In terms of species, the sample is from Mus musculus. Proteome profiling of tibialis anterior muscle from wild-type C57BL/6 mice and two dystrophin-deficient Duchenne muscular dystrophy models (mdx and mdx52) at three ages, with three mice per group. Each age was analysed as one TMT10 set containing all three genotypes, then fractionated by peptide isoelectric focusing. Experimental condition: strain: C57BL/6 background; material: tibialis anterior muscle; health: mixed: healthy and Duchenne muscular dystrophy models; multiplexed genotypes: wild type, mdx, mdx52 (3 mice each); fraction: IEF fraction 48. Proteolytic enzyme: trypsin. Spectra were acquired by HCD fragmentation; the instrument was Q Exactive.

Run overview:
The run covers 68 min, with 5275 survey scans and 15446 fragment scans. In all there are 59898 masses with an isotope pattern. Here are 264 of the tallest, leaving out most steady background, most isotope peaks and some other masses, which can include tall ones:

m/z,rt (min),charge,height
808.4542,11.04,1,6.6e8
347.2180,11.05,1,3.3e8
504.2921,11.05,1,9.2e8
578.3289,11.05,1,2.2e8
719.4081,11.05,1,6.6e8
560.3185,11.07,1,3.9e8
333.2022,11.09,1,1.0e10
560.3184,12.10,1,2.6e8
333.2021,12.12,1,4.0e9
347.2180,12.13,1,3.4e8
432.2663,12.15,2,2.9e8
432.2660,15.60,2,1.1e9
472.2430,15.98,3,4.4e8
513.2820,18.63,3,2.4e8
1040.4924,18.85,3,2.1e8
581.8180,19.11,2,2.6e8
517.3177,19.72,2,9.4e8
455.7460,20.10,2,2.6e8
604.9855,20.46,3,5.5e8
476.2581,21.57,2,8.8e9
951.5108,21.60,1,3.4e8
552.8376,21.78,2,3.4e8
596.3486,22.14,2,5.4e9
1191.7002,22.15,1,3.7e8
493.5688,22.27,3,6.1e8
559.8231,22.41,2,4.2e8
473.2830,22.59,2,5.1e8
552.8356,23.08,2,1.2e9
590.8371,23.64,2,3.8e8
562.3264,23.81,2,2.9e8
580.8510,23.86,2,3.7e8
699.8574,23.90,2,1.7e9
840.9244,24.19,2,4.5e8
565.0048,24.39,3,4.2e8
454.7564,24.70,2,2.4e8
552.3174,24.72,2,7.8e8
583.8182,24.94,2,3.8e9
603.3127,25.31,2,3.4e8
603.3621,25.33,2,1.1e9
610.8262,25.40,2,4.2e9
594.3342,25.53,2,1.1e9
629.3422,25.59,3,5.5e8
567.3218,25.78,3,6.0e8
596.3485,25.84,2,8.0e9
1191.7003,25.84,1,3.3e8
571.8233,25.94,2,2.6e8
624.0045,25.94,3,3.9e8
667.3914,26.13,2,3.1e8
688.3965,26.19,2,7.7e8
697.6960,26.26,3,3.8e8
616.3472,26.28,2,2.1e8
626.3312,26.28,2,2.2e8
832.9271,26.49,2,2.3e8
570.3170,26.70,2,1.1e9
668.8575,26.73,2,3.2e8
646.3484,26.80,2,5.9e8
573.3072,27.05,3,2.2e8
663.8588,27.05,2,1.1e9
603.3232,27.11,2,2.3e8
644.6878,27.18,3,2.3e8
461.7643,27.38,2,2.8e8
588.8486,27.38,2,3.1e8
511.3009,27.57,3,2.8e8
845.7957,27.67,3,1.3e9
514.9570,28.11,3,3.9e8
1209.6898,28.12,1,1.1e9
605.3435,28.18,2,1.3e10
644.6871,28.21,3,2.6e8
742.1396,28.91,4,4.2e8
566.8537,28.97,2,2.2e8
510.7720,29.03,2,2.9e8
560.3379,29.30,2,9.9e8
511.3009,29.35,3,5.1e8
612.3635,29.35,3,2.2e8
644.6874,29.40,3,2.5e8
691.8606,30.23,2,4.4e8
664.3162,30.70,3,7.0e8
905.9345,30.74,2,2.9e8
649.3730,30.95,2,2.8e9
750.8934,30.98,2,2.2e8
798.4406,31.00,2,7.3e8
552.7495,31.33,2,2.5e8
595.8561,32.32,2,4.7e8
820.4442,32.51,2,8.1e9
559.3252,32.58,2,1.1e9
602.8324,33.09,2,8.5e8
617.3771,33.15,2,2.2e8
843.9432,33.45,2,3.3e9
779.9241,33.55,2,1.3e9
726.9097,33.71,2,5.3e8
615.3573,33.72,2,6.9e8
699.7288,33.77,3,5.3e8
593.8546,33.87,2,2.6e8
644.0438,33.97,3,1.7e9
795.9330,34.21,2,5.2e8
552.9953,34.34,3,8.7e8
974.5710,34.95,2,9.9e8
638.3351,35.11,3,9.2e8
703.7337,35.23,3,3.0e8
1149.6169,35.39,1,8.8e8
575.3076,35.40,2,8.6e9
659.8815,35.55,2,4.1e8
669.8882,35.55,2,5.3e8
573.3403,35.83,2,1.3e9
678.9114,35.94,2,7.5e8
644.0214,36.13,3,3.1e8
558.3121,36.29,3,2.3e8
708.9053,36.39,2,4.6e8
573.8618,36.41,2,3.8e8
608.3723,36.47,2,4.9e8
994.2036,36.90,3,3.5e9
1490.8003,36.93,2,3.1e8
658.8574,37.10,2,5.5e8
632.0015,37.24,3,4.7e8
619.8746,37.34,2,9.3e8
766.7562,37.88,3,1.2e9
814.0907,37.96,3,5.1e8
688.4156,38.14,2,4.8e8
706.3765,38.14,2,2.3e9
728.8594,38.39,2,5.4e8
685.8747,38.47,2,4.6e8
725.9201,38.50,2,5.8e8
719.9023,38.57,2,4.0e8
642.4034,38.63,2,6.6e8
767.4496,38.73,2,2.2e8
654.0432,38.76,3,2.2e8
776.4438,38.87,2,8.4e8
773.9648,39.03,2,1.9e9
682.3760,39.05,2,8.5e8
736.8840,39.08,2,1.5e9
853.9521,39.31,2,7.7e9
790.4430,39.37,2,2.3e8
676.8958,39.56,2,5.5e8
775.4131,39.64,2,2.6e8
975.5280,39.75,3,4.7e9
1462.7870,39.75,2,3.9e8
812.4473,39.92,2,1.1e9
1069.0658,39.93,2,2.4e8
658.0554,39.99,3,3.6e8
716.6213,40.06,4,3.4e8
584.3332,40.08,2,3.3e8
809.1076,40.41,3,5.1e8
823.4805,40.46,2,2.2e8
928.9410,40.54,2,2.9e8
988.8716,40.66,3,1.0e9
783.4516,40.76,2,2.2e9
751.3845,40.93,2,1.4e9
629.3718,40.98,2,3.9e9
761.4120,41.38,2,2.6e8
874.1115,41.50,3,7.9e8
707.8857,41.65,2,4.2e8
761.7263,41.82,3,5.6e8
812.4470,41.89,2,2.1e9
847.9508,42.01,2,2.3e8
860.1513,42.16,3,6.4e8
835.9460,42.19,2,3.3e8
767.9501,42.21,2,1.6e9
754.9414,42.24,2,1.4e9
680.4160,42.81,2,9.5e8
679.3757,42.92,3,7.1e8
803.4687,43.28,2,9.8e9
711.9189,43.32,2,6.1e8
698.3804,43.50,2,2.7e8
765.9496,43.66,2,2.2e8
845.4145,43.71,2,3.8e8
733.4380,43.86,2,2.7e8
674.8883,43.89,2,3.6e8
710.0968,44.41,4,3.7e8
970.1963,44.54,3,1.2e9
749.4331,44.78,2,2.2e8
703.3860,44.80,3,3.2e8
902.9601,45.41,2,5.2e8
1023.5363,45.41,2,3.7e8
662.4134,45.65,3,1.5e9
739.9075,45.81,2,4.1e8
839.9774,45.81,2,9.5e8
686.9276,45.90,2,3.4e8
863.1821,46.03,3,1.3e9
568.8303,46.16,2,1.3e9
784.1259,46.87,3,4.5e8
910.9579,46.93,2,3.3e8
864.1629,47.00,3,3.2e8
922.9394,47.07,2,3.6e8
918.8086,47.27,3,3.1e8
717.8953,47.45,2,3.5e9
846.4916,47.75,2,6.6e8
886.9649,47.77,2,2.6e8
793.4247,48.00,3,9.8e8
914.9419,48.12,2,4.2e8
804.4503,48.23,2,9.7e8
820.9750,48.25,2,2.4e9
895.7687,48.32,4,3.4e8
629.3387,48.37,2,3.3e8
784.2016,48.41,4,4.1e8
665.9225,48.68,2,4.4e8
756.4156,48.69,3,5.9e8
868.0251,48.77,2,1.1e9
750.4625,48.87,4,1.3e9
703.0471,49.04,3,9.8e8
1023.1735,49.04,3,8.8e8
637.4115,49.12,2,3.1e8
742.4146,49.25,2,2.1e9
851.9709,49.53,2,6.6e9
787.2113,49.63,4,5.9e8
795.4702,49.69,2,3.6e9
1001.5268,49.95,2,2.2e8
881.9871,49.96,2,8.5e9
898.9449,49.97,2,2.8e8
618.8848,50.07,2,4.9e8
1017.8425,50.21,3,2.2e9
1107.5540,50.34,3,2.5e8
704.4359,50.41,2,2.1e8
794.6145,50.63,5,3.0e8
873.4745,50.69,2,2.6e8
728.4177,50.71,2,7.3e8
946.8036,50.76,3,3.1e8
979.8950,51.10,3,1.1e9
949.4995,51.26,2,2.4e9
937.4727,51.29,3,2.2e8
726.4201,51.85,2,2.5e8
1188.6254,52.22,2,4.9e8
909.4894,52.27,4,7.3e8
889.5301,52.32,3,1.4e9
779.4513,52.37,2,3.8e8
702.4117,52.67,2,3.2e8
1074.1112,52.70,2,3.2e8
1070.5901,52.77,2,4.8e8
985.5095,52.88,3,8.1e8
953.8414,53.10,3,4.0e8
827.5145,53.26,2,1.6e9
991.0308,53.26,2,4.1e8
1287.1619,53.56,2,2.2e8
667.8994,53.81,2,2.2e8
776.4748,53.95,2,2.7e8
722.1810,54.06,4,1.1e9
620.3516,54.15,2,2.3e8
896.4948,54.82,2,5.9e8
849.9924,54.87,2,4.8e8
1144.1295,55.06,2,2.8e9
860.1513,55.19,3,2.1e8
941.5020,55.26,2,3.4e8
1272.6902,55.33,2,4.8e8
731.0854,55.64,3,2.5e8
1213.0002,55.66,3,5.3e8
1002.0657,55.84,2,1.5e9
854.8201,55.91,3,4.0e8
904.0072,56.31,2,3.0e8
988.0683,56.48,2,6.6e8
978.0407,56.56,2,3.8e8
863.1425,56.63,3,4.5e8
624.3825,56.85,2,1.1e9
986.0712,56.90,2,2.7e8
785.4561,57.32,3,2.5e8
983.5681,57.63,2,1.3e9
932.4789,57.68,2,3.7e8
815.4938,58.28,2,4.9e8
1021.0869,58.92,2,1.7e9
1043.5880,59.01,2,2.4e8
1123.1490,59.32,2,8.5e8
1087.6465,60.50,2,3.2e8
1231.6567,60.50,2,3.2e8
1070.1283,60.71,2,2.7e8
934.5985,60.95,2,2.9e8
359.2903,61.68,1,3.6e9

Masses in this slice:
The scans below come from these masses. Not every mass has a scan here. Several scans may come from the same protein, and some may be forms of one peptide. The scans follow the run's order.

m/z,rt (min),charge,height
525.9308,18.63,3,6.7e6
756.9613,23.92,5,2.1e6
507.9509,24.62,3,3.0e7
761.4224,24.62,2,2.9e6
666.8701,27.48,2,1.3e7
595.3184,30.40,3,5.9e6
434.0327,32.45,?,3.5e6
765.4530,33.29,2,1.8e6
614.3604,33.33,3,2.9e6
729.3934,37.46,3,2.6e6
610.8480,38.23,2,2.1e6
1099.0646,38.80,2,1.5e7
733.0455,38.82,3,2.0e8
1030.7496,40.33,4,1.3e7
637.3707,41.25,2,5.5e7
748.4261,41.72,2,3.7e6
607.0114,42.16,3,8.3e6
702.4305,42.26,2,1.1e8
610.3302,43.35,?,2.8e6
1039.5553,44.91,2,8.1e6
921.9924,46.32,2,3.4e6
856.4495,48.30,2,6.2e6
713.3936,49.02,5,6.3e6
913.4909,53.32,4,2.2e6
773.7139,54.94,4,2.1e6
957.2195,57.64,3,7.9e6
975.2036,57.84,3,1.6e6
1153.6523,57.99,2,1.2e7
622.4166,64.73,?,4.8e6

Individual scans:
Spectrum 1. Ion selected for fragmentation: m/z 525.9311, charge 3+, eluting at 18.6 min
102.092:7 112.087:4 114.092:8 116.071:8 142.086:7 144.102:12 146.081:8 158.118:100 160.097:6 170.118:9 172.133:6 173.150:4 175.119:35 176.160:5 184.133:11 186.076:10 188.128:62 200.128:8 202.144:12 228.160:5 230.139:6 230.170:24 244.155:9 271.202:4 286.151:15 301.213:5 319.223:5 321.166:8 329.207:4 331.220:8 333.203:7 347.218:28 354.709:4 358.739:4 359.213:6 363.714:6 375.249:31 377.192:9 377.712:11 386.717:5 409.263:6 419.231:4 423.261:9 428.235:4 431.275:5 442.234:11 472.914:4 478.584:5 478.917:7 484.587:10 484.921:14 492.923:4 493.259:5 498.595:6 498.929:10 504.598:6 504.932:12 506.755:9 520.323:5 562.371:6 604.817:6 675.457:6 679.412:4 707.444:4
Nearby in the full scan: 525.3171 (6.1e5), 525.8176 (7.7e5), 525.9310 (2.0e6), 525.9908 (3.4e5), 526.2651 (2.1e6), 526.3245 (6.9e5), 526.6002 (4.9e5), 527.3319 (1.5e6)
Interpretation: [+229.1629]-EK[+229.1629]EELM[+15.9949]ER + a calcium ion in place of two protons (+37.947 Da) (site open)
Probability correct: 30%
Also possible: nothing close
Assignments: 175.119 y1 | 230.170 tag ion | 286.151 y2-H2O | 504.932 p-CH4SO+++ isotope | 442.234 b3++ | 377.712 b2++ | 506.755 b4++ | 504.598 p-CH4SO+++ | 112.087 R-NH3 immonium

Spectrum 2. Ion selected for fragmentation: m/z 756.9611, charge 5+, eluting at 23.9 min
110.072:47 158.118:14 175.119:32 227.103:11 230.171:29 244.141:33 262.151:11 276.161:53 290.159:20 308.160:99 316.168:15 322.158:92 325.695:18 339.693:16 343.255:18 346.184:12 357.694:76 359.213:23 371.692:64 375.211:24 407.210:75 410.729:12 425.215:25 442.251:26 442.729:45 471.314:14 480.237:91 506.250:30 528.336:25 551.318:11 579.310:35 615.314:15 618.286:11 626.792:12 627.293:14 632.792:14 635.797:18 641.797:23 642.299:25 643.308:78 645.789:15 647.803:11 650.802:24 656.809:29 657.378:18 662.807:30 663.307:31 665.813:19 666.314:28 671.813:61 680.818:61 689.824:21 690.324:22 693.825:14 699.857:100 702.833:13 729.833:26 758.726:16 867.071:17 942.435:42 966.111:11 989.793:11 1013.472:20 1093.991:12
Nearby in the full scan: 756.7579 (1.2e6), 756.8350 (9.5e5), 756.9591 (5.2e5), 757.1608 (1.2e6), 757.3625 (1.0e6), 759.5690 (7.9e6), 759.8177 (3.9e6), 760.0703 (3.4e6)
Interpretation: [+229.1629]-EM[+15.9949]HVAAAPEANARPSEIAAC[+57.0215]PASEDAAGEREGNR with an M+1 precursor
Probability correct: 90%
Also possible: nothing close
Assignments: 322.158 b3++ | 480.237 y9++ | 643.308 b3 | 407.210 b5++ | 371.692 b4++ | 110.072 H immonium | 442.729 b6++ | 942.435 y27+++ | 579.310 b3-CH4SO | 175.119 y1 | 506.250 b2 | 230.171 tag ion | 442.251 b2-CH4SO | 729.833 y14++ | 359.213 b1 | 1013.472 y30+++ | 867.071 y25+++ | 316.168 y5++ | 615.314 a3 | 645.789 y12++ | 1093.991 y21++ | 346.184 y3 | 989.793 y29+++ | 966.111 y28+++

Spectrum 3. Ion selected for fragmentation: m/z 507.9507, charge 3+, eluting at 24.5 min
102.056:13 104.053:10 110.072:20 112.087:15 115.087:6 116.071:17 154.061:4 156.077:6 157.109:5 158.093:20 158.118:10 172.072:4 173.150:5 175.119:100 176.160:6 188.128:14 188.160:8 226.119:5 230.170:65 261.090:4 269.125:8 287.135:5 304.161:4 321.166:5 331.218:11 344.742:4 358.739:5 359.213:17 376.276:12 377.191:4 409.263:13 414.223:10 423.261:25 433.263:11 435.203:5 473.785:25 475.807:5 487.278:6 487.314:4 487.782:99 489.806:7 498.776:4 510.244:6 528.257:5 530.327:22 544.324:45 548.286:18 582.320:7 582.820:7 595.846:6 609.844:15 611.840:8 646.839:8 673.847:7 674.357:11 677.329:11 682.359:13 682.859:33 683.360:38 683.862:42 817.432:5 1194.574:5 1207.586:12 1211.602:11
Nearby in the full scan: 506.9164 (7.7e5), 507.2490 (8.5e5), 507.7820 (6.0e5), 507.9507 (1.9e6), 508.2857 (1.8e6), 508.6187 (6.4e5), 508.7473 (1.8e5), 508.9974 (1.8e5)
Interpretation: [+229.1629]-EK[+229.1629]EELMER
Probability correct: 99%
Also possible: nothing close
Assignments: 175.119 y1 | 487.782 b4++ | 230.170 tag ion | 544.324 b5++ | 423.261 b3++ | 158.093 y1-NH3 | 548.286 y4 | 359.213 b1 | 609.844 b6++ | 112.087 R-NH3 immonium | 102.056 E immonium | 331.218 a1 | 677.329 y5 | 104.053 M immonium | 582.820 y7++ isotope | 582.320 y7++ | 157.109 y1-H2O | 287.135 y2-NH3 | 435.203 y3 | 358.739 b2++ | 304.161 y2 | 261.090 int. ME

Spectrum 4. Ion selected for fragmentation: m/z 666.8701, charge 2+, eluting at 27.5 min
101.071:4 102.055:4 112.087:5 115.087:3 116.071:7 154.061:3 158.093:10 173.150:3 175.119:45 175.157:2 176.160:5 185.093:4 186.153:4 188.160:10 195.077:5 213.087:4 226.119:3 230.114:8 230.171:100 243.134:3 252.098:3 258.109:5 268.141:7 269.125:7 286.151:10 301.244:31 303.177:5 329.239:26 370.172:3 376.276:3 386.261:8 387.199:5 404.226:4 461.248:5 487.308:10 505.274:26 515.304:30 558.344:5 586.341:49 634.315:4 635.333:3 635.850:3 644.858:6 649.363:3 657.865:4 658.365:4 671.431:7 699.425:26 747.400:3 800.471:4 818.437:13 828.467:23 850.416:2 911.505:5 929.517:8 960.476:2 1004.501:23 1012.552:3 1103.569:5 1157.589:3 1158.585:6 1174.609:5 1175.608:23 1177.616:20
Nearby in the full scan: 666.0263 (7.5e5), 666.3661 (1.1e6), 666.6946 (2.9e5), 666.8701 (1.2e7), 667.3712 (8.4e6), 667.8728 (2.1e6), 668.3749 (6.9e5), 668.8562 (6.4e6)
Interpretation: [+229.1629]-VGEAIETTQR
Probability correct: 99%
Also possible: nothing close
Assignments: 230.171 tag ion | 586.341 b4 | 175.119 y1 | 301.244 a1 | 515.304 b3 | 329.239 b1 | 699.425 b5 | 505.274 y4 | 828.467 b6 | 1004.501 y9 | 818.437 y7 | 158.093 y1-NH3 | 487.308 a3 | 286.151 y2-NH3 | 386.261 b2 | 230.114 int. TQ | 929.517 b7 | 671.431 a5 | 258.109 int. GEA | 303.177 y2 | 387.199 y3-NH3 | 112.087 R-NH3 immonium | 558.344 a4 | 911.505 b7-H2O | 658.365 p-H2O++ isotope | 634.315 y5 | 657.865 p-H2O++ | 800.471 a6 | 101.071 Q immonium | 404.226 y3 | 102.055 E immonium | 747.400 y6 | 1012.552 b8-H2O | 243.134 int. IE

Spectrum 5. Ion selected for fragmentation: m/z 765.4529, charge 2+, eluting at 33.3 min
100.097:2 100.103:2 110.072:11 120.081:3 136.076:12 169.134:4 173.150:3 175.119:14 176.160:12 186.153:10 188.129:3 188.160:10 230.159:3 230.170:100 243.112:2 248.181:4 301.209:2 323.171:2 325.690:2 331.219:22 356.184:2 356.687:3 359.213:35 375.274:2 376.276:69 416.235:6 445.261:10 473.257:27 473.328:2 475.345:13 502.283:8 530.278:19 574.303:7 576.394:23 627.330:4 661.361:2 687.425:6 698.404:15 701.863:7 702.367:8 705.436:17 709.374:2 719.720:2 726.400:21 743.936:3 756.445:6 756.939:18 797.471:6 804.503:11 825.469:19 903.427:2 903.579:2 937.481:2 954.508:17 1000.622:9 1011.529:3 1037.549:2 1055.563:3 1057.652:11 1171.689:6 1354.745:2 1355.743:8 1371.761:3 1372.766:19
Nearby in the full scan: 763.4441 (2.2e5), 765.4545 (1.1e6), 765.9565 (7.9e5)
Interpretation: [+229.1629]-ENGPVVETVK[+229.1629]
Probability correct: 99%
Also possible: nothing close
Assignments: 230.170 tag ion | 376.276 y1 | 359.213 b1 | 473.257 b2 | 576.394 y3 | 331.219 a1 | 726.400 b5 | 530.278 b3 | 825.469 b6 | 756.939 p-NH3++ | 705.436 y4 | 954.508 b7 | 698.404 a5 | 475.345 y2 | 804.503 y5 | 1057.652 y8 | 445.261 a2 | 1000.622 y7 | 502.283 a3 | 687.425 y4-H2O | 1171.689 y9 | 756.445 p-H2O++ | 797.471 a6 | 627.330 b4 | 1055.563 b8 | 1037.549 b8-H2O | 937.481 b7-NH3 | 709.374 b5-NH3 | 903.579 y6

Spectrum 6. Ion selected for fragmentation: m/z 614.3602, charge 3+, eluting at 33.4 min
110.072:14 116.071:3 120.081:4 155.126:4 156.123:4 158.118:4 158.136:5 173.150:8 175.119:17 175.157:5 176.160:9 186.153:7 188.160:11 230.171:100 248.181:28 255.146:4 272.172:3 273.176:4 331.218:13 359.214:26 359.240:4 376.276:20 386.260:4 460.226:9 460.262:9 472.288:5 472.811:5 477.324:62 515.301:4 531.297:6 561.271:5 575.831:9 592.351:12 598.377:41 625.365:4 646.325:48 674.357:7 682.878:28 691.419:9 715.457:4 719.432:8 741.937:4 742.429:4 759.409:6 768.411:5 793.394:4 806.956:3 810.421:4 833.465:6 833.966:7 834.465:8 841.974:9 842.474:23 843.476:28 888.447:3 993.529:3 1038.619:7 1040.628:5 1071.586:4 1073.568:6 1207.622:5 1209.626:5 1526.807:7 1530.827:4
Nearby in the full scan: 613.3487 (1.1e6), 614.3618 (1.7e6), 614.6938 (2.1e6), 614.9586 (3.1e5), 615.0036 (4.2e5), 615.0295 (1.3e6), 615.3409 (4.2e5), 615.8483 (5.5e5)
Interpretation: [+229.1629]-ETADFK[+229.1629]VDTK[+229.1629]
Probability correct: 99%
Also possible: nothing close
Assignments: 230.171 tag ion | 477.324 y2 | 646.325 b4 | 598.377 y6++ | 682.878 b8++ | 359.214 b1 | 376.276 y1 | 331.218 a1 | 592.351 y3 | 575.831 b6++ | 691.419 y4 | 460.262 b2 | 719.432 int. DFK[+229.1629]V | 531.297 b3 | 120.081 F immonium | 741.937 y9++ | 793.394 b5 | 625.365 b7++

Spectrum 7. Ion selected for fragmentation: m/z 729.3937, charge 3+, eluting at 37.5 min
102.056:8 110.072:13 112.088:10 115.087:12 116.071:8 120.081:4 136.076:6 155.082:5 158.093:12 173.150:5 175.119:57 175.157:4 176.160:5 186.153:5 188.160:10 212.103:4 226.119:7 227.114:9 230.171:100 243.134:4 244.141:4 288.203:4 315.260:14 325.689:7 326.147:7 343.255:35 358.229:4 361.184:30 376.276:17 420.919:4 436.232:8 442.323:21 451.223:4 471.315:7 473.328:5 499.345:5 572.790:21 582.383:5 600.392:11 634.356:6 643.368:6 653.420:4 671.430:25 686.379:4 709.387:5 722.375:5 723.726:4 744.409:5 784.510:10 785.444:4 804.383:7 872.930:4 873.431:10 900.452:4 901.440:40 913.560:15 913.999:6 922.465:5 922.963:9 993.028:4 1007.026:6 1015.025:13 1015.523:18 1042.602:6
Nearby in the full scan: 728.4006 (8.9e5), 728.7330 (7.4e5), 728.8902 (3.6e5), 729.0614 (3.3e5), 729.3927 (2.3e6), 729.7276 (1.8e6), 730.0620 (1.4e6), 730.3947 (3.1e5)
Interpretation: [+229.1629]-LVGTALEESRPGASVEGER
Probability correct: 99%
Also possible: nothing close
Assignments: 230.171 tag ion | 175.119 y1 | 901.440 y9 | 343.255 b1 | 361.184 y3 | 671.430 b5 | 572.790 y11++ | 442.323 b2 | 913.560 b7 | 315.260 a1 | 158.093 y1-NH3 | 600.392 b4 | 112.088 R-NH3 immonium | 784.510 b6 | 922.963 y18++ isotope | 102.056 E immonium | 226.119 int. PGA | 804.383 y8 | 1042.602 b8 | 643.368 b10++ | 155.082 int. PG | 499.345 b3 | 922.465 y18++ | 582.383 b4-H2O | 872.930 y17++ | 451.223 y9++ | 244.141 int. SR | 243.134 int. LE | 653.420 b5-H2O

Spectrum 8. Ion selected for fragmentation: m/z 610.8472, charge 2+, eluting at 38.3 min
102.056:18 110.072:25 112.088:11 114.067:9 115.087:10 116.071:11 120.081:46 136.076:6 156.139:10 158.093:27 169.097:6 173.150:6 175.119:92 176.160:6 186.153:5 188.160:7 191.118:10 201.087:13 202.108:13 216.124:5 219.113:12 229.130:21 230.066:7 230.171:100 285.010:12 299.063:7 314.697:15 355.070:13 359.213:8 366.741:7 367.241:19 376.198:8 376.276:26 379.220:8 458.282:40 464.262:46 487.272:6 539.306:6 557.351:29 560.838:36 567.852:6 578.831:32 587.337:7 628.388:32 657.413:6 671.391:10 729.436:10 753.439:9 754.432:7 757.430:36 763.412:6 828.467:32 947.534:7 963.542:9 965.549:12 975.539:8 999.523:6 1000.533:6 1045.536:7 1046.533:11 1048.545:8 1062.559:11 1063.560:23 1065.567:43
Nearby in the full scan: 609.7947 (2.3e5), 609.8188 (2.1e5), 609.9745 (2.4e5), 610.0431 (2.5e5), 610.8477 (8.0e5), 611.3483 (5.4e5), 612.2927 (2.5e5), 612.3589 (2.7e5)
Interpretation: [+229.1629]-K[+100.0160]VAEAFAR
Probability correct: 90%
Also possible: nothing close
Assignments: 230.171 tag ion | 175.119 y1 | 120.081 F immonium | 464.262 y4 | 458.282 b1 | 757.430 b4 | 628.388 b3 | 828.467 b5 | 557.351 b2 | 158.093 y1-NH3 | 229.130 y2-NH3 | 102.056 E immonium | 112.088 R-NH3 immonium | 729.436 a4 | 376.198 y3-NH3 | 975.539 b6 | 379.220 b4++ | 763.412 y7

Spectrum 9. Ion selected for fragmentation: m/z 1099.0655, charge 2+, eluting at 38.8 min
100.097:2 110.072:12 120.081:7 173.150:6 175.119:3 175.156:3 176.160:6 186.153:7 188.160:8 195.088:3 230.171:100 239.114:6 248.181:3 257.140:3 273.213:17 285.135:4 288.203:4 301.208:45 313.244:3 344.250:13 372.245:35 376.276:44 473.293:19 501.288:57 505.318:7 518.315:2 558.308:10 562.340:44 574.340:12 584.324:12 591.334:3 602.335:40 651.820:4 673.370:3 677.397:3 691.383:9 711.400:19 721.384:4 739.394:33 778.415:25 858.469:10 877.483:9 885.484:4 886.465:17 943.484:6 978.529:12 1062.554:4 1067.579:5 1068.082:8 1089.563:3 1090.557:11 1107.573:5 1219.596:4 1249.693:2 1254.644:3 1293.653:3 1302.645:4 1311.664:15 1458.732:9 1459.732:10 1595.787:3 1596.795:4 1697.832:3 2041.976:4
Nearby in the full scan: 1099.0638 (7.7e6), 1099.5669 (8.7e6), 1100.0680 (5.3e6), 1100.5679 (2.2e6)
Interpretation: [+229.1629]-AAETHFGFETVSEGEK[+229.1629]
Probability correct: 99%
Also possible: nothing close
Assignments: 230.171 tag ion | 501.288 b3 | 301.208 b1 | 376.276 y1 | 562.340 y3 | 602.335 b4 | 372.245 b2 | 739.394 b5 | 778.415 y5 | 473.293 a3 | 711.400 a5 | 273.213 a1 | 886.465 b6 | 1311.664 y10 | 344.250 a2 | 110.072 H immonium | 584.324 b4-H2O | 574.340 a4 | 978.529 y7 | 1090.557 b8 | 858.469 a6 | 1459.732 y11 isotope | 1458.732 y11 | 877.483 y6 | 691.383 y4 | 505.318 y2 | 120.081 F immonium | 239.114 int. TH | 943.484 b7 | 1107.573 y8 | 721.384 b5-H2O | 1596.795 y12 isotope | 1302.645 b10-H2O | 285.135 int. HF | 1219.596 b9 | 651.820 b10-H2O++ | 1062.554 a8 | 1254.644 y9 | 257.140 int. HF-CO | 1089.563 y8-H2O | 1293.653 y10-H2O | 1595.787 y12 | 673.370 y4-H2O

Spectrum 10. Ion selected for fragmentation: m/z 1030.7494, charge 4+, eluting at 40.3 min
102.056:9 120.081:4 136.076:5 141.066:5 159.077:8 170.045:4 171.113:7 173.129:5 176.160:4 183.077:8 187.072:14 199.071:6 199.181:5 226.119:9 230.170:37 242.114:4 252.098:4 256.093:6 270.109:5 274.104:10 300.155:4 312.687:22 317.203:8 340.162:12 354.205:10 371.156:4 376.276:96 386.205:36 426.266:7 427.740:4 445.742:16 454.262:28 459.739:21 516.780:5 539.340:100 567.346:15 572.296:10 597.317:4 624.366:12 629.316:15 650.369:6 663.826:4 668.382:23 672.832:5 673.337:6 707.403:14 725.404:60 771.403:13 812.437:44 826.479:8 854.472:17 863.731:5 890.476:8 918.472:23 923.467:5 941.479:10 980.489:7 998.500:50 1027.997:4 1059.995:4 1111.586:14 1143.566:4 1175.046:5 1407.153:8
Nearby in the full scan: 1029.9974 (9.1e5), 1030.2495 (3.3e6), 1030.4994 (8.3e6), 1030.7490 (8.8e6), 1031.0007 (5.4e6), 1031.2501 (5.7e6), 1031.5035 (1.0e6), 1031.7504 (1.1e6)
Interpretation: [+229.1629]-SHLGM[+15.9949]FPQNSTSEANRDTETGTEASILGESGEYK[+229.1629] with an M+2 precursor
Probability correct: 60%
Also possible: [+229.1629]-SHLGM[+15.9949]FPQNSTSEAN[+0.9840]RDTETGTEASILGESGEYK[+229.1629] with an M+1 precursor (35%)
Deamidation and a 13C precursor both add about 1 Da.
Assignments for the leading candidate: 539.340 y2 | 376.276 y1 | 725.404 y4 | 998.500 y7 | 812.437 y5 | 230.170 tag ion | 386.205 b5++ | 454.262 b2 | 668.382 y3 | 918.472 b6 | 312.687 b4++ | 459.739 b6++ | 854.472 b6-CH4SO | 567.346 b3 | 629.316 b9++ | 187.072 int. GE | 707.403 b5-CH4SO | 1111.586 y8 | 771.403 b5 | 624.366 b4 | 340.162 int. PQN | 941.479 y6 | 274.104 int. GES | 572.296 b8++ | 102.056 E immonium | 226.119 int. PQ | 890.476 a6 | 317.203 b1 | 159.077 int. TG | 980.489 y7-H2O | 171.113 int. LG | 426.266 a2 | 256.093 int. GES-H2O | 673.337 b10++ isotope | 650.369 y3-H2O | 672.832 b10++ | 136.076 Y immonium | 141.066 int. TG-H2O | 923.467 y6-H2O | 663.826 b10-H2O++ | 120.081 F immonium | 300.155 int. LGE

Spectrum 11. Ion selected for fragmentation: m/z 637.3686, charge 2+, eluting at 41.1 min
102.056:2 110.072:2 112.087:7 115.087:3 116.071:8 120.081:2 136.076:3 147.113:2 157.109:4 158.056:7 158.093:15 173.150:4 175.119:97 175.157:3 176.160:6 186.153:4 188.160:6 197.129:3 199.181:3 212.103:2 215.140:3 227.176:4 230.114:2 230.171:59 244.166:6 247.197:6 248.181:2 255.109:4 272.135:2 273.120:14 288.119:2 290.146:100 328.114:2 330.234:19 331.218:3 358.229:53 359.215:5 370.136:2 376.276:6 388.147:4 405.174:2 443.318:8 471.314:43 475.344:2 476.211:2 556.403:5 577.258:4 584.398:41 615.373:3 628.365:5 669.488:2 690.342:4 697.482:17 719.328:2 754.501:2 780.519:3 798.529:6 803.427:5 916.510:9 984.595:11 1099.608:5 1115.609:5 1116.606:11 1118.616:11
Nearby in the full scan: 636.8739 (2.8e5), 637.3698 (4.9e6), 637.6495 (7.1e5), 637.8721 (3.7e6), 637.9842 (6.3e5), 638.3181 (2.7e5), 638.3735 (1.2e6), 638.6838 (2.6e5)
Interpretation: [+229.1629]-QLLLTADDR
Probability correct: 99%
Also possible: nothing close
Assignments: 290.146 y2 | 175.119 y1 | 230.171 tag ion | 358.229 b1 | 471.314 b2 | 584.398 b3 | 330.234 a1 | 697.482 b4 | 158.093 y1-NH3 | 273.120 y2-NH3 | 984.595 b7 | 916.510 y8 | 443.318 a2 | 112.087 R-NH3 immonium | 798.529 b5 | 556.403 a3 | 803.427 y7 | 628.365 p-H2O++ | 577.258 y5 | 157.109 y1-H2O | 690.342 y6 | 227.176 int. LL | 388.147 y3-NH3 | 780.519 b5-H2O | 215.140 int. LT | 199.181 int. LL-CO | 197.129 int. LT-H2O | 669.488 a4 | 272.135 y2-H2O | 476.211 y4 | 405.174 y3 | 288.119 int. TAD

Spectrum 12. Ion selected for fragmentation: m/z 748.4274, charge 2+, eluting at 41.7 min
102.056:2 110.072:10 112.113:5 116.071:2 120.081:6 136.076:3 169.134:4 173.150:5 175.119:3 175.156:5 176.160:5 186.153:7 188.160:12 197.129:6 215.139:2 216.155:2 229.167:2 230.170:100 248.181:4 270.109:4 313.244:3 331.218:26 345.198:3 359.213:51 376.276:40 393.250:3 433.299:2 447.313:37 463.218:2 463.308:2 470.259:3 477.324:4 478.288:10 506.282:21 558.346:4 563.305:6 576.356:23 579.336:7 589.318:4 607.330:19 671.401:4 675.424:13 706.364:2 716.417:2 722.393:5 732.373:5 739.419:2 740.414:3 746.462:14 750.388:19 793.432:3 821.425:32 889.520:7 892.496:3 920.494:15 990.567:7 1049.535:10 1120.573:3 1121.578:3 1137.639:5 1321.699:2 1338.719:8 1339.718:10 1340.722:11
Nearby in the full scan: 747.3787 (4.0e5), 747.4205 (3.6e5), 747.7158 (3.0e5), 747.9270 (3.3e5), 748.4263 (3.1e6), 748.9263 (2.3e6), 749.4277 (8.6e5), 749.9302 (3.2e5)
Interpretation: [+229.1629]-EFTE[+14.0157]AVEAK[+229.1629]
Probability correct: 90%
Also possible: nothing close
Assignments: 230.170 tag ion | 359.213 b1 | 376.276 y1 | 447.313 y2 | 821.425 b5 | 331.218 a1 | 576.356 y3 | 506.282 b2 | 607.330 b3 | 750.388 b4 | 920.494 b6 | 746.462 y5 | 675.424 y4 | 1049.535 b7 | 478.288 a2 | 990.567 y7 | 889.520 y6 | 579.336 a3 | 120.081 F immonium | 732.373 b4-H2O | 1137.639 y8 | 722.393 a4 | 558.346 y3-H2O | 589.318 b3-H2O | 793.432 a5 | 892.496 a6 | 1121.578 b8 isotope | 1120.573 b8 | 739.419 p-H2O++ | 102.056 E immonium | 463.218 int. FTE[+14.0157]A

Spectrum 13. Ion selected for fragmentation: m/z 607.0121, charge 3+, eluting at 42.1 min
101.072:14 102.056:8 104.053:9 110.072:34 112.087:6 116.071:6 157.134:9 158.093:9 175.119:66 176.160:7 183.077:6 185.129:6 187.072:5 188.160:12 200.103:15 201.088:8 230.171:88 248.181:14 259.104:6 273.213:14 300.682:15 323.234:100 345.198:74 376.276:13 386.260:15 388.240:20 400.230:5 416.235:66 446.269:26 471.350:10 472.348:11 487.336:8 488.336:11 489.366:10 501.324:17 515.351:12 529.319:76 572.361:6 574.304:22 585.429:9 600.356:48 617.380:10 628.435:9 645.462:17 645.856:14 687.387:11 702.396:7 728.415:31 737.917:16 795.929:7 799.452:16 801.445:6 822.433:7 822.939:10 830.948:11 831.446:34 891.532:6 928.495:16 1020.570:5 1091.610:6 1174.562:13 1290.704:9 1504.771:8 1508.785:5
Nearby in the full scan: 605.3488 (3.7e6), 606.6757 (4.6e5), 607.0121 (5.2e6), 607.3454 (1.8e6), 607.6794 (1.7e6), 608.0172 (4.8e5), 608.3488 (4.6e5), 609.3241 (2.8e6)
Interpretation: [+229.1629]-DAIAQAEMDLK[+229.1629]R
Probability correct: 99%
Also possible: nothing close
Assignments: 323.234 y3++ | 230.171 tag ion | 529.319 b3 | 345.198 b1 | 416.235 b2 | 175.119 y1 | 600.356 b4 | 728.415 b5 | 446.269 y5++ | 388.240 a2 | 501.324 a3 | 645.462 y3 | 737.917 y11++ | 928.495 b7 | 799.452 b6 | 200.103 int. AQ | 645.856 y9++ | 101.072 Q immonium | 1174.562 b9 | 515.351 y2-NH3 | 471.350 int. LK[+229.1629] | 104.053 M immonium | 1290.704 y9 | 628.435 y3-NH3 | 158.093 y1-NH3 | 157.134 int. AI-CO | 201.088 int. AE | 102.056 E immonium | 702.396 y10++ | 185.129 int. AI | 891.532 y5 | 112.087 R-NH3 immonium | 1091.610 y7 | 183.077 int. AE-H2O | 572.361 a4 | 1020.570 y6

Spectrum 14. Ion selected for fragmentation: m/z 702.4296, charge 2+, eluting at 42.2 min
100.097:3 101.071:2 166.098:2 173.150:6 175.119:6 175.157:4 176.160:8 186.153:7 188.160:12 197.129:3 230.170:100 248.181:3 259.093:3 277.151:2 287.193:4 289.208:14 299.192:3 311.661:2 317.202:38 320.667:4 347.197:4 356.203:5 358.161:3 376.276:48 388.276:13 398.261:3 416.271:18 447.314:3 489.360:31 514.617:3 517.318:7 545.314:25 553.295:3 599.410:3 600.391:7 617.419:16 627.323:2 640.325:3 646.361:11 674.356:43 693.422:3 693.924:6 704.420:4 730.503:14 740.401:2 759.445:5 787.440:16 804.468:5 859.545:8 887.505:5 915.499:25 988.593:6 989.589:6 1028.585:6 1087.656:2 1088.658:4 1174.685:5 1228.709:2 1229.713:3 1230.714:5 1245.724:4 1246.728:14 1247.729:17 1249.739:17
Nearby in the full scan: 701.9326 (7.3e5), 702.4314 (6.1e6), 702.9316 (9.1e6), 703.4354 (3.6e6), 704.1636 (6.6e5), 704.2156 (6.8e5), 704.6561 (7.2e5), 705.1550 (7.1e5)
Interpretation: [+229.1629]-SVEELQLK[+229.1629]
Probability correct: 99%
Also possible: nothing close
Assignments: 230.170 tag ion | 376.276 y1 | 674.356 b4 | 317.202 b1 | 489.360 y2 | 545.314 b3 | 915.499 b6 | 416.271 b2 | 617.419 y3 | 787.440 b5 | 730.503 y4 | 289.208 a1 | 388.276 a2 | 646.361 a4 | 859.545 y5 | 600.391 y3-NH3 | 517.318 a3 | 989.589 y6 isotope | 1028.585 b7 | 988.593 y6 | 759.445 a5 | 887.505 a6 | 693.422 p-H2O++ | 398.261 b2-H2O | 259.093 int. EE | 358.161 int. VEE | 599.410 y3-H2O | 1087.656 y7 | 101.071 Q immonium

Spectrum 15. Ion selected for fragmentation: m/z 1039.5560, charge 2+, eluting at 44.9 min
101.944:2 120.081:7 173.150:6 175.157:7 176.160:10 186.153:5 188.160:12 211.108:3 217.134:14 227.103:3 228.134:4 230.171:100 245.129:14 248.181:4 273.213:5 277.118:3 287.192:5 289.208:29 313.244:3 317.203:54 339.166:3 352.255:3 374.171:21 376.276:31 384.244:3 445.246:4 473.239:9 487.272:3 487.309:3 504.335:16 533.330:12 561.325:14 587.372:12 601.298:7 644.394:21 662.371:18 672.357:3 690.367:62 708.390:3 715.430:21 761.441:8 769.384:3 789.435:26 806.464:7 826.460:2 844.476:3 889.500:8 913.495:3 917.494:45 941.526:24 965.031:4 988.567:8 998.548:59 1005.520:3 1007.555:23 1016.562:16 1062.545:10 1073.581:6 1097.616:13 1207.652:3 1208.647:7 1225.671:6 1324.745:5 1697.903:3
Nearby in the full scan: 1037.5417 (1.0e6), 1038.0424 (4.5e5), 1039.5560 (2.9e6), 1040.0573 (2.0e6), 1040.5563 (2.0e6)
Interpretation: [+229.1629]-SPFEVQVGPEAGM[+15.9949]QK[+229.1629]
Probability correct: 99%
Also possible: nothing close
Assignments: 230.171 tag ion | 690.367 b4 | 998.548 b7-H2O | 317.203 b1 | 917.494 b6 | 376.276 y1 | 289.208 a1 | 789.435 b5 | 941.526 y7-CH4SO | 1007.555 p-CH4SO++ | 374.171 int. PFE | 644.394 y4-CH4SO | 715.430 y5-CH4SO | 662.371 a4 | 504.335 y2 | 1016.562 b7 | 245.129 int. PF | 217.134 int. PF-CO | 561.325 b3 | 1097.616 y9-CH4SO | 587.372 y3-CH4SO | 533.330 a3 | 1062.545 y8 | 473.239 int. PFEV | 889.500 a6 | 761.441 a5 | 988.567 a7 | 601.298 int. PFEVQ | 120.081 F immonium | 1225.671 y10-CH4SO | 1073.581 b8 | 1324.745 y11-CH4SO | 228.134 int. VQ | 1697.903 y14-CH4SO | 487.309 y2-NH3 | 672.357 b4-H2O | 227.103 int. PE | 844.476 y6-CH4SO | 708.390 y4 | 1005.520 y7 | 277.118 int. FE

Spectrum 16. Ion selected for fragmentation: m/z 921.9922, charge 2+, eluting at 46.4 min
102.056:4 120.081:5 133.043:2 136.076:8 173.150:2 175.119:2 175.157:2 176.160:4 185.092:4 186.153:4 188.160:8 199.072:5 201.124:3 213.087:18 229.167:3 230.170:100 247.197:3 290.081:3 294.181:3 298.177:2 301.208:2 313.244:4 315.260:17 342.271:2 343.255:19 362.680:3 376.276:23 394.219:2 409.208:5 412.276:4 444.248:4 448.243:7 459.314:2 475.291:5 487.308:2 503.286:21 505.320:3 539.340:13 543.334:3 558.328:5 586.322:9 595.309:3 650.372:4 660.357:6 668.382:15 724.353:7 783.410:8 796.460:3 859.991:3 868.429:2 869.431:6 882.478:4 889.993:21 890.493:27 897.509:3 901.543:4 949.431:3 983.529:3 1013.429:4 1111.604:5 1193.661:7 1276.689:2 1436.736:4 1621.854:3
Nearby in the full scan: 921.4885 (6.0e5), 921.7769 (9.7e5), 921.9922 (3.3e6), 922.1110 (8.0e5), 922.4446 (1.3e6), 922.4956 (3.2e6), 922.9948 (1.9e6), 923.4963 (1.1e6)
Interpretation: [+229.1629]-IC[+57.0215]M[+15.9949]PLTVDEYK[+229.1629]
Probability correct: 99%
Also possible: nothing close
Assignments: 230.170 tag ion | 890.493 p-CH4SO++ isotope | 376.276 y1 | 503.286 b2 | 889.993 p-CH4SO++ | 343.255 b1 | 315.260 a1 | 668.382 y3 | 539.340 y2 | 586.322 b3-CH4SO | 783.410 y4 | 136.076 Y immonium | 1193.661 y8 | 475.291 a2 | 1111.604 b8-CH4SO | 882.478 y5 | 650.372 y3-H2O | 102.056 E immonium | 1436.736 y10-CH4SO | 796.460 b5-CH4SO | 897.509 b6-CH4SO | 983.529 y6 | 133.043 C(cam) immonium

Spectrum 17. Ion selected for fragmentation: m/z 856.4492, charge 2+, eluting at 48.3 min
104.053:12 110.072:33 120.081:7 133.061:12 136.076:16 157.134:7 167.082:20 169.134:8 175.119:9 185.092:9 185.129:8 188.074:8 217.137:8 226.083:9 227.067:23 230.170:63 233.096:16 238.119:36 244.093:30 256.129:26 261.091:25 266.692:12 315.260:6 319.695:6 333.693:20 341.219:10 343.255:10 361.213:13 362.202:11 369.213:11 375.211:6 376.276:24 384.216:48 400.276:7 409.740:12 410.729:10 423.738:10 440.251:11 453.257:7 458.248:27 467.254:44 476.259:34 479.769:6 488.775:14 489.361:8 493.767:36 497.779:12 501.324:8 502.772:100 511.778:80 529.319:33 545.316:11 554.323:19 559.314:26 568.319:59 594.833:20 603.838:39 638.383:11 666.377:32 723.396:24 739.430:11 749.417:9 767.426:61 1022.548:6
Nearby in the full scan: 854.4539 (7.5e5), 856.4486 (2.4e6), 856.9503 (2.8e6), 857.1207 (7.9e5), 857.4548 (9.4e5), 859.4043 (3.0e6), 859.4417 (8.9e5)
Interpretation: [+229.1629]-IGEHTPSALAIMEN
Probability correct: 99%
Also possible: nothing close
Assignments: 502.772 b8-H2O++ | 511.778 b8++ | 230.170 tag ion | 767.426 b5 | 568.319 b9++ | 467.254 b7-H2O++ | 603.838 b10++ | 238.119 int. PSA-H2O | 476.259 b7++ | 529.319 b3 | 110.072 H immonium | 666.377 b4 | 244.093 y2-H2O | 256.129 int. PSA | 559.314 b9-H2O++ | 261.091 int. ME | 167.082 int. PS-H2O | 594.833 b10-H2O++ | 233.096 int. ME-CO | 133.061 y1 | 104.053 M immonium | 638.383 a4 | 440.251 int. PSALA | 739.430 a5 | 369.213 int. PSAL | 343.255 b1 | 749.417 b5-H2O | 185.092 int. PS | 501.324 a3 | 185.129 int. AL | 400.276 b2 | 157.134 int. AL-CO | 315.260 a1 | 1022.548 b8

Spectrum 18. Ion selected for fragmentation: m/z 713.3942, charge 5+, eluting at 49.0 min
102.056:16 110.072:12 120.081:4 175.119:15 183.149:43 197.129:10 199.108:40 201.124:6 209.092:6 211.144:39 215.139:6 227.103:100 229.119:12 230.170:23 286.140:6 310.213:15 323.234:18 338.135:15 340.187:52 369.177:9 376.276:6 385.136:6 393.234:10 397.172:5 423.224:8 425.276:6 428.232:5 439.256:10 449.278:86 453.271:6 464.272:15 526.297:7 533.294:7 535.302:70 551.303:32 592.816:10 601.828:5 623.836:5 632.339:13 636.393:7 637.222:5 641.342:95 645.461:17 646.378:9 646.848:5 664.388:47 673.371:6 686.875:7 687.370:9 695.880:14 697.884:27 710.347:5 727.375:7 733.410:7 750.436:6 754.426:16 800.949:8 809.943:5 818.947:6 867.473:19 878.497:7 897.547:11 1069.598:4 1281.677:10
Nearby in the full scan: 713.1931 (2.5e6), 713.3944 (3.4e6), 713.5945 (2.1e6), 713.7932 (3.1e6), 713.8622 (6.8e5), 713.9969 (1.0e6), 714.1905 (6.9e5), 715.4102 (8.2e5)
Interpretation: [+229.1629]-YASIC[+57.0215]QQNGIVPIVEPGILPDGDHDLK[+229.1629]R
Probability correct: 90%
Also possible: nothing close
Assignments: 227.103 int. EP | 641.342 y9++ | 449.278 y5++ | 535.302 y7++ | 664.388 b4 | 183.149 int. PI-CO | 199.108 int. EP-CO | 211.144 int. PI | 551.303 b3 | 697.884 y10++ | 230.170 tag ion | 323.234 y3++ | 645.461 y3 | 754.426 y11++ | 102.056 E immonium | 175.119 y1 | 464.272 b2 | 310.213 int. IVP | 632.339 y9-H2O++ | 229.119 int. VE | 110.072 H immonium | 897.547 y5 | 592.816 y8++ | 439.256 int. PIVE | 1281.677 y9 | 393.234 b1 | 197.129 int. VP | 646.378 b4-H2O | 526.297 y7-H2O++ | 636.393 a4 | 533.294 b3-H2O | 385.136 int. PDGD | 209.092 int. EP-H2O | 201.124 int. SI | 637.222 int. PDGDHD | 1069.598 y7

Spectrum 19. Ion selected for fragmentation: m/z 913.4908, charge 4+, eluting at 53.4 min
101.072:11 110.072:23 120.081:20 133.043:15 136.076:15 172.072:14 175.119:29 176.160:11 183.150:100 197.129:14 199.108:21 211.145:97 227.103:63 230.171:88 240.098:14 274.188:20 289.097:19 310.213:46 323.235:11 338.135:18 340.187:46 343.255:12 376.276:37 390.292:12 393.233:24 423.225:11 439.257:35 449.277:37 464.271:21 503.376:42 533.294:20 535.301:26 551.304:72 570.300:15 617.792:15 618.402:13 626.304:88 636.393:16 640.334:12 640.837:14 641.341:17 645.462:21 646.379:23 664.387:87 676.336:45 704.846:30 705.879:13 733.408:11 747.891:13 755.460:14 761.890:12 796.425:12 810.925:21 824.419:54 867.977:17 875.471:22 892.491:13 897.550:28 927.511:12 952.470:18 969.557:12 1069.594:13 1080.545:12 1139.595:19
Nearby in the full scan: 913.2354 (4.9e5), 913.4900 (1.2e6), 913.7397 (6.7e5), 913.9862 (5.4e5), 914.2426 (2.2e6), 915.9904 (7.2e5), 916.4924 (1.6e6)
Interpretation: [+229.1629]-YASIC[+57.0215]QQNGIVPIVEP[+15.9949]EILPDGDHDLK[+229.1629]R
Probability correct: 25%
Also possible: [+229.1629]-YASIC[+57.0215]QQNGIVPIVEPEILP[+15.9949]DGDHDLK[+229.1629]R (10%)
The fragments leave the site open.
Assignments for the leading candidate: 230.171 tag ion | 664.387 b4 | 551.304 b3 | 824.419 b5 | 310.213 int. IVP | 449.277 y5++ | 439.257 int. PIVE | 175.119 y1 | 897.550 y5 | 535.301 y7++ | 393.233 b1 | 646.379 b4-H2O | 110.072 H immonium | 875.471 y13++ | 464.271 b2 | 645.462 y3 | 533.294 b3-H2O | 952.470 b6 | 641.341 y9++ | 636.393 a4 | 136.076 Y immonium | 133.043 C(cam) immonium | 1069.594 y7 | 796.425 a5 | 1080.545 b7 | 323.235 y3++ | 101.072 Q immonium

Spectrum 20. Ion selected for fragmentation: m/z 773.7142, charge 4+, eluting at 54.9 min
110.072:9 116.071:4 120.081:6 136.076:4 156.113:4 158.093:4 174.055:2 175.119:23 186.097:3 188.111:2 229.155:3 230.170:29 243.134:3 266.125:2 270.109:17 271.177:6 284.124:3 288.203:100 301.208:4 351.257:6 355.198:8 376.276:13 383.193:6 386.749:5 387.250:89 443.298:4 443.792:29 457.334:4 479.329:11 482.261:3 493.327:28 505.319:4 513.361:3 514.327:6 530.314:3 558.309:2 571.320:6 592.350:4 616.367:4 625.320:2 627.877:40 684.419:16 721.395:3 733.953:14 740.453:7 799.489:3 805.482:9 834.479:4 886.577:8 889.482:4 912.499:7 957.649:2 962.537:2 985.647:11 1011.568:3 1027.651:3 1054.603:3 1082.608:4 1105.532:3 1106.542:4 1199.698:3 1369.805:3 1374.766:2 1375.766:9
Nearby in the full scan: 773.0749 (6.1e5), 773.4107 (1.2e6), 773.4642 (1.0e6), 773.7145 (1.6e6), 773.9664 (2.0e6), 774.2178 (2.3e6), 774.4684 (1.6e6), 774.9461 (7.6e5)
Interpretation: [+229.1629]-AK[+229.1629]DIVPGDIVE[+14.0157]IAVGDK[+229.1629]VPADIR
Probability correct: 90%
Also possible: nothing close
Assignments: 288.203 y2 | 387.250 b3++ | 627.877 b8++ | 230.170 tag ion | 443.792 b4++ | 493.327 b5++ | 175.119 y1 | 270.109 int. PGD | 684.419 b9++ | 733.953 b10++ | 985.647 b5 | 805.482 b11++ | 886.577 b4 | 271.177 y2-NH3 | 514.327 y7++ | 571.320 y5 | 383.193 int. PGDI | 158.093 y1-NH3 | 457.334 int. K[+229.1629]V | 301.208 b1 | 505.319 y7-H2O++ | 284.124 int. PAD | 1199.698 y9 | 1027.651 y7 | 243.134 int. VE[+14.0157] | 482.261 int. PGDIV | 1369.805 y11 | 530.314 int. GDK[+229.1629] | 625.320 int. PGDIVE[+14.0157] | 957.649 a5

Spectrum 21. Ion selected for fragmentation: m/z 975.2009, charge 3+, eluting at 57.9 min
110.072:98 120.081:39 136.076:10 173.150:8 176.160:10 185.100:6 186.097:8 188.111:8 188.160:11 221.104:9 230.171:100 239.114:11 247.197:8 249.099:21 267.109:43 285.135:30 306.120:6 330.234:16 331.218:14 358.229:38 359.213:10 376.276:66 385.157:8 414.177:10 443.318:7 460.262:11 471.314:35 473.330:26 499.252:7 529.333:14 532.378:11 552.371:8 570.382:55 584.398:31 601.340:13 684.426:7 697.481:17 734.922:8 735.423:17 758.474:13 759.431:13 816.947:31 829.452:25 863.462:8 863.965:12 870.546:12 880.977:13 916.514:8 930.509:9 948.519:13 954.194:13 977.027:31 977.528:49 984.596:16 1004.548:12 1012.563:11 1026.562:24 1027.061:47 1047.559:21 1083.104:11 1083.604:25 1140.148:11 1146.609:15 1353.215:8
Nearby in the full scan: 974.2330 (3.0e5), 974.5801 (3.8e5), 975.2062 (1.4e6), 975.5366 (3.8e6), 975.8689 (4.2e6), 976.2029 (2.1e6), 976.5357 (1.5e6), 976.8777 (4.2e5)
Compared with scan 11, the neutral mass is about 1649.86 Da heavier. Recurring here: that scan's b1, b2, b3, b4 and b7.
Interpretation: [+229.1629]-QLLLTADDRVNPC[+57.0215]IGGVILFHETL
Probability correct: 99%
Also possible: nothing close
Assignments: 230.171 tag ion | 110.072 H immonium | 977.528 b16++ isotope | 1027.061 b17++ isotope | 120.081 F immonium | 358.229 b1 | 471.314 b2 | 584.398 b3 | 977.027 b16++ | 1083.604 b18++ isotope | 1026.562 b17++ | 697.481 b4 | 330.234 a1 | 984.596 b7 | 948.519 b15++ | 863.965 b13++ isotope | 1083.104 b18++ | 414.177 int. FHE | 734.922 b11++ | 863.462 b13++ | 499.252 y4 | 443.318 a2

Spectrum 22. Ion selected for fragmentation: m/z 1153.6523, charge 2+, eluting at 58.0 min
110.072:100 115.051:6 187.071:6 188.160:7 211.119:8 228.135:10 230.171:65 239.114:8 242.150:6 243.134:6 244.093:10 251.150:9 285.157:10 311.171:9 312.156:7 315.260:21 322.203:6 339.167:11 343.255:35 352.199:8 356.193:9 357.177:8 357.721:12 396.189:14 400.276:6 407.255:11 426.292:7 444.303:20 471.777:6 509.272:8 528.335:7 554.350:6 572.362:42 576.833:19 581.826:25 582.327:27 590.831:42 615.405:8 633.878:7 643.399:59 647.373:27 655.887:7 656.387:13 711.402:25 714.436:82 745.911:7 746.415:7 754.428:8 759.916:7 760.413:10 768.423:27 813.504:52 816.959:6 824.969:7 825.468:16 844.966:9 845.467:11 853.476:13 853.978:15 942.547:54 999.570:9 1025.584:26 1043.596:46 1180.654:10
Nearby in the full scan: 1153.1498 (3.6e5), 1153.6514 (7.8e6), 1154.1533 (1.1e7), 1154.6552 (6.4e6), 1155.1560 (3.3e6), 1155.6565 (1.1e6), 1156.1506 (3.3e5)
Interpretation: [+229.1629]-LTQAAVETHLQNLGLGGELL
Probability correct: 99%
Also possible: nothing close
Assignments: 110.072 H immonium | 714.436 b5 | 230.171 tag ion | 643.399 b4 | 942.547 b7 | 813.504 b6 | 1043.596 b8 | 572.362 b3 | 343.255 b1 | 768.423 b12++ | 647.373 b10++ | 1025.584 b8-H2O | 711.402 b11++ | 315.260 a1 | 444.303 b2 | 853.978 b14++ isotope | 853.476 b14++ | 845.467 b14-NH3++ isotope | 285.157 int. NLG | 244.093 int. GGE | 228.135 int. NL | 1180.654 b9 | 760.413 b12-NH3++ isotope | 251.150 int. HL | 356.193 int. LQN | 844.966 b14-NH3++ | 615.405 a4 | 211.119 int. TH-CO | 357.177 int. LGGE | 239.114 int. TH | 352.199 int. THL | 824.969 b13++ | 426.292 b2-H2O | 759.916 b12-NH3++ | 243.134 int. EL | 187.071 int. GE | 554.350 b3-H2O | 242.150 int. LQ | 115.051 int. GG

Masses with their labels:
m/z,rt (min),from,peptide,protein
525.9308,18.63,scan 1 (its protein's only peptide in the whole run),"[+229.1629]-EK[+229.1629]EELM[+15.9949]ER and a calcium ion in place of two protons (+37.947 Da), position not fixed by the fragments (only a guess)","Rdx, if the peptide is right (rests on one peptide)"
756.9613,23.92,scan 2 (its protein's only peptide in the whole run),[+229.1629]-EM[+15.9949]HVAAAPEANARPSEIAAC[+57.0215]PASEDAAGEREGNR with an M+1 precursor,Tacc2 (rests on one peptide)
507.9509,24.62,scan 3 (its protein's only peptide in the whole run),[+229.1629]-EK[+229.1629]EELMER,Rdx (rests on one peptide)
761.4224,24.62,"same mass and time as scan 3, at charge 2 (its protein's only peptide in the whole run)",[+229.1629]-EK[+229.1629]EELMER,Rdx (rests on one peptide)
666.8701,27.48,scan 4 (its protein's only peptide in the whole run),[+229.1629]-VGEAIETTQR,Ranbp10 (rests on one peptide)
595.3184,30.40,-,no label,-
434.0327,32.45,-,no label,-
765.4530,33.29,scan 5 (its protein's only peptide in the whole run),[+229.1629]-ENGPVVETVK[+229.1629],Pnpt1 (rests on one peptide)
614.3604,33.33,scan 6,[+229.1629]-ETADFK[+229.1629]VDTK[+229.1629],Flnb
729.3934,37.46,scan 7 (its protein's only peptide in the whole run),[+229.1629]-LVGTALEESRPGASVEGER,Tacc2 (rests on one peptide)
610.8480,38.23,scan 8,[+229.1629]-K[+100.0160]VAEAFAR,Gpd1
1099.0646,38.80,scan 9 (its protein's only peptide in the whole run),[+229.1629]-AAETHFGFETVSEGEK[+229.1629],Coq5 (rests on one peptide)
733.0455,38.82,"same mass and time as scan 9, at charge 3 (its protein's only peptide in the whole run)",[+229.1629]-AAETHFGFETVSEGEK[+229.1629],Coq5 (rests on one peptide)
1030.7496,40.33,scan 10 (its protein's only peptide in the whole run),[+229.1629]-SHLGM[+15.9949]FPQNSTSEANRDTETGTEASILGESGEYK[+229.1629] with an M+2 precursor (uncertain),Ptrh2 (rests on one peptide)
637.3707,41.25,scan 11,[+229.1629]-QLLLTADDR,Aldoa
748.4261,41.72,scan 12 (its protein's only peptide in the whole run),[+229.1629]-EFTE[+14.0157]AVEAK[+229.1629],Phb1 (rests on one peptide)
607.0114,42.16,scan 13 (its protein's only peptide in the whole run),[+229.1629]-DAIAQAEMDLK[+229.1629]R,Mcu (rests on one peptide)
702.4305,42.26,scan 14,[+229.1629]-SVEELQLK[+229.1629],Clip1
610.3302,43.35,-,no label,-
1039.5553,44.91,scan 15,[+229.1629]-SPFEVQVGPEAGM[+15.9949]QK[+229.1629],Flnb
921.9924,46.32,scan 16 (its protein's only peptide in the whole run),[+229.1629]-IC[+57.0215]M[+15.9949]PLTVDEYK[+229.1629],Pitpnc1 (rests on one peptide)
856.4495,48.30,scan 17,[+229.1629]-IGEHTPSALAIMEN,Aldoa
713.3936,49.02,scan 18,[+229.1629]-YASIC[+57.0215]QQNGIVPIVEPGILPDGDHDLK[+229.1629]R,a variant or close relative of Aldoa
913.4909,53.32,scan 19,[+229.1629]-YASIC[+57.0215]QQNGIVPIVEP[+15.9949]EILPDGDHDLK[+229.1629]R (only a guess),"Aldoa (or a close relative), if the peptide is right"
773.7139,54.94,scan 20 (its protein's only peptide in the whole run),[+229.1629]-AK[+229.1629]DIVPGDIVE[+14.0157]IAVGDK[+229.1629]VPADIR,Atp2a2 (rests on one peptide)
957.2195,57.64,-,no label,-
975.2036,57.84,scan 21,[+229.1629]-QLLLTADDRVNPC[+57.0215]IGGVILFHETL,Aldoa
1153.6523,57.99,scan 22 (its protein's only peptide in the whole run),[+229.1629]-LTQAAVETHLQNLGLGGELL,Coq8a (rests on one peptide)
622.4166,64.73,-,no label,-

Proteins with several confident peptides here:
- Scans 2 and 7: 2 peptides of Transforming, acidic coiled-coil containing protein 2 (Tacc2, E9Q8T1). These scans cover residues 1281-1314 and 1443-1461 of its 2879 residues.
- Scans 6 and 15: 2 peptides of Filamin-B (Flnb, Q80X90). These scans cover residues 471-480 and 537-551 of its 2602 residues.
- Scans 11, 17, 18 and 21: 4 peptides of Fructose-bisphosphate aldolase A (Aldoa, P05064) or of its close relatives. Scan 19 may belong here too.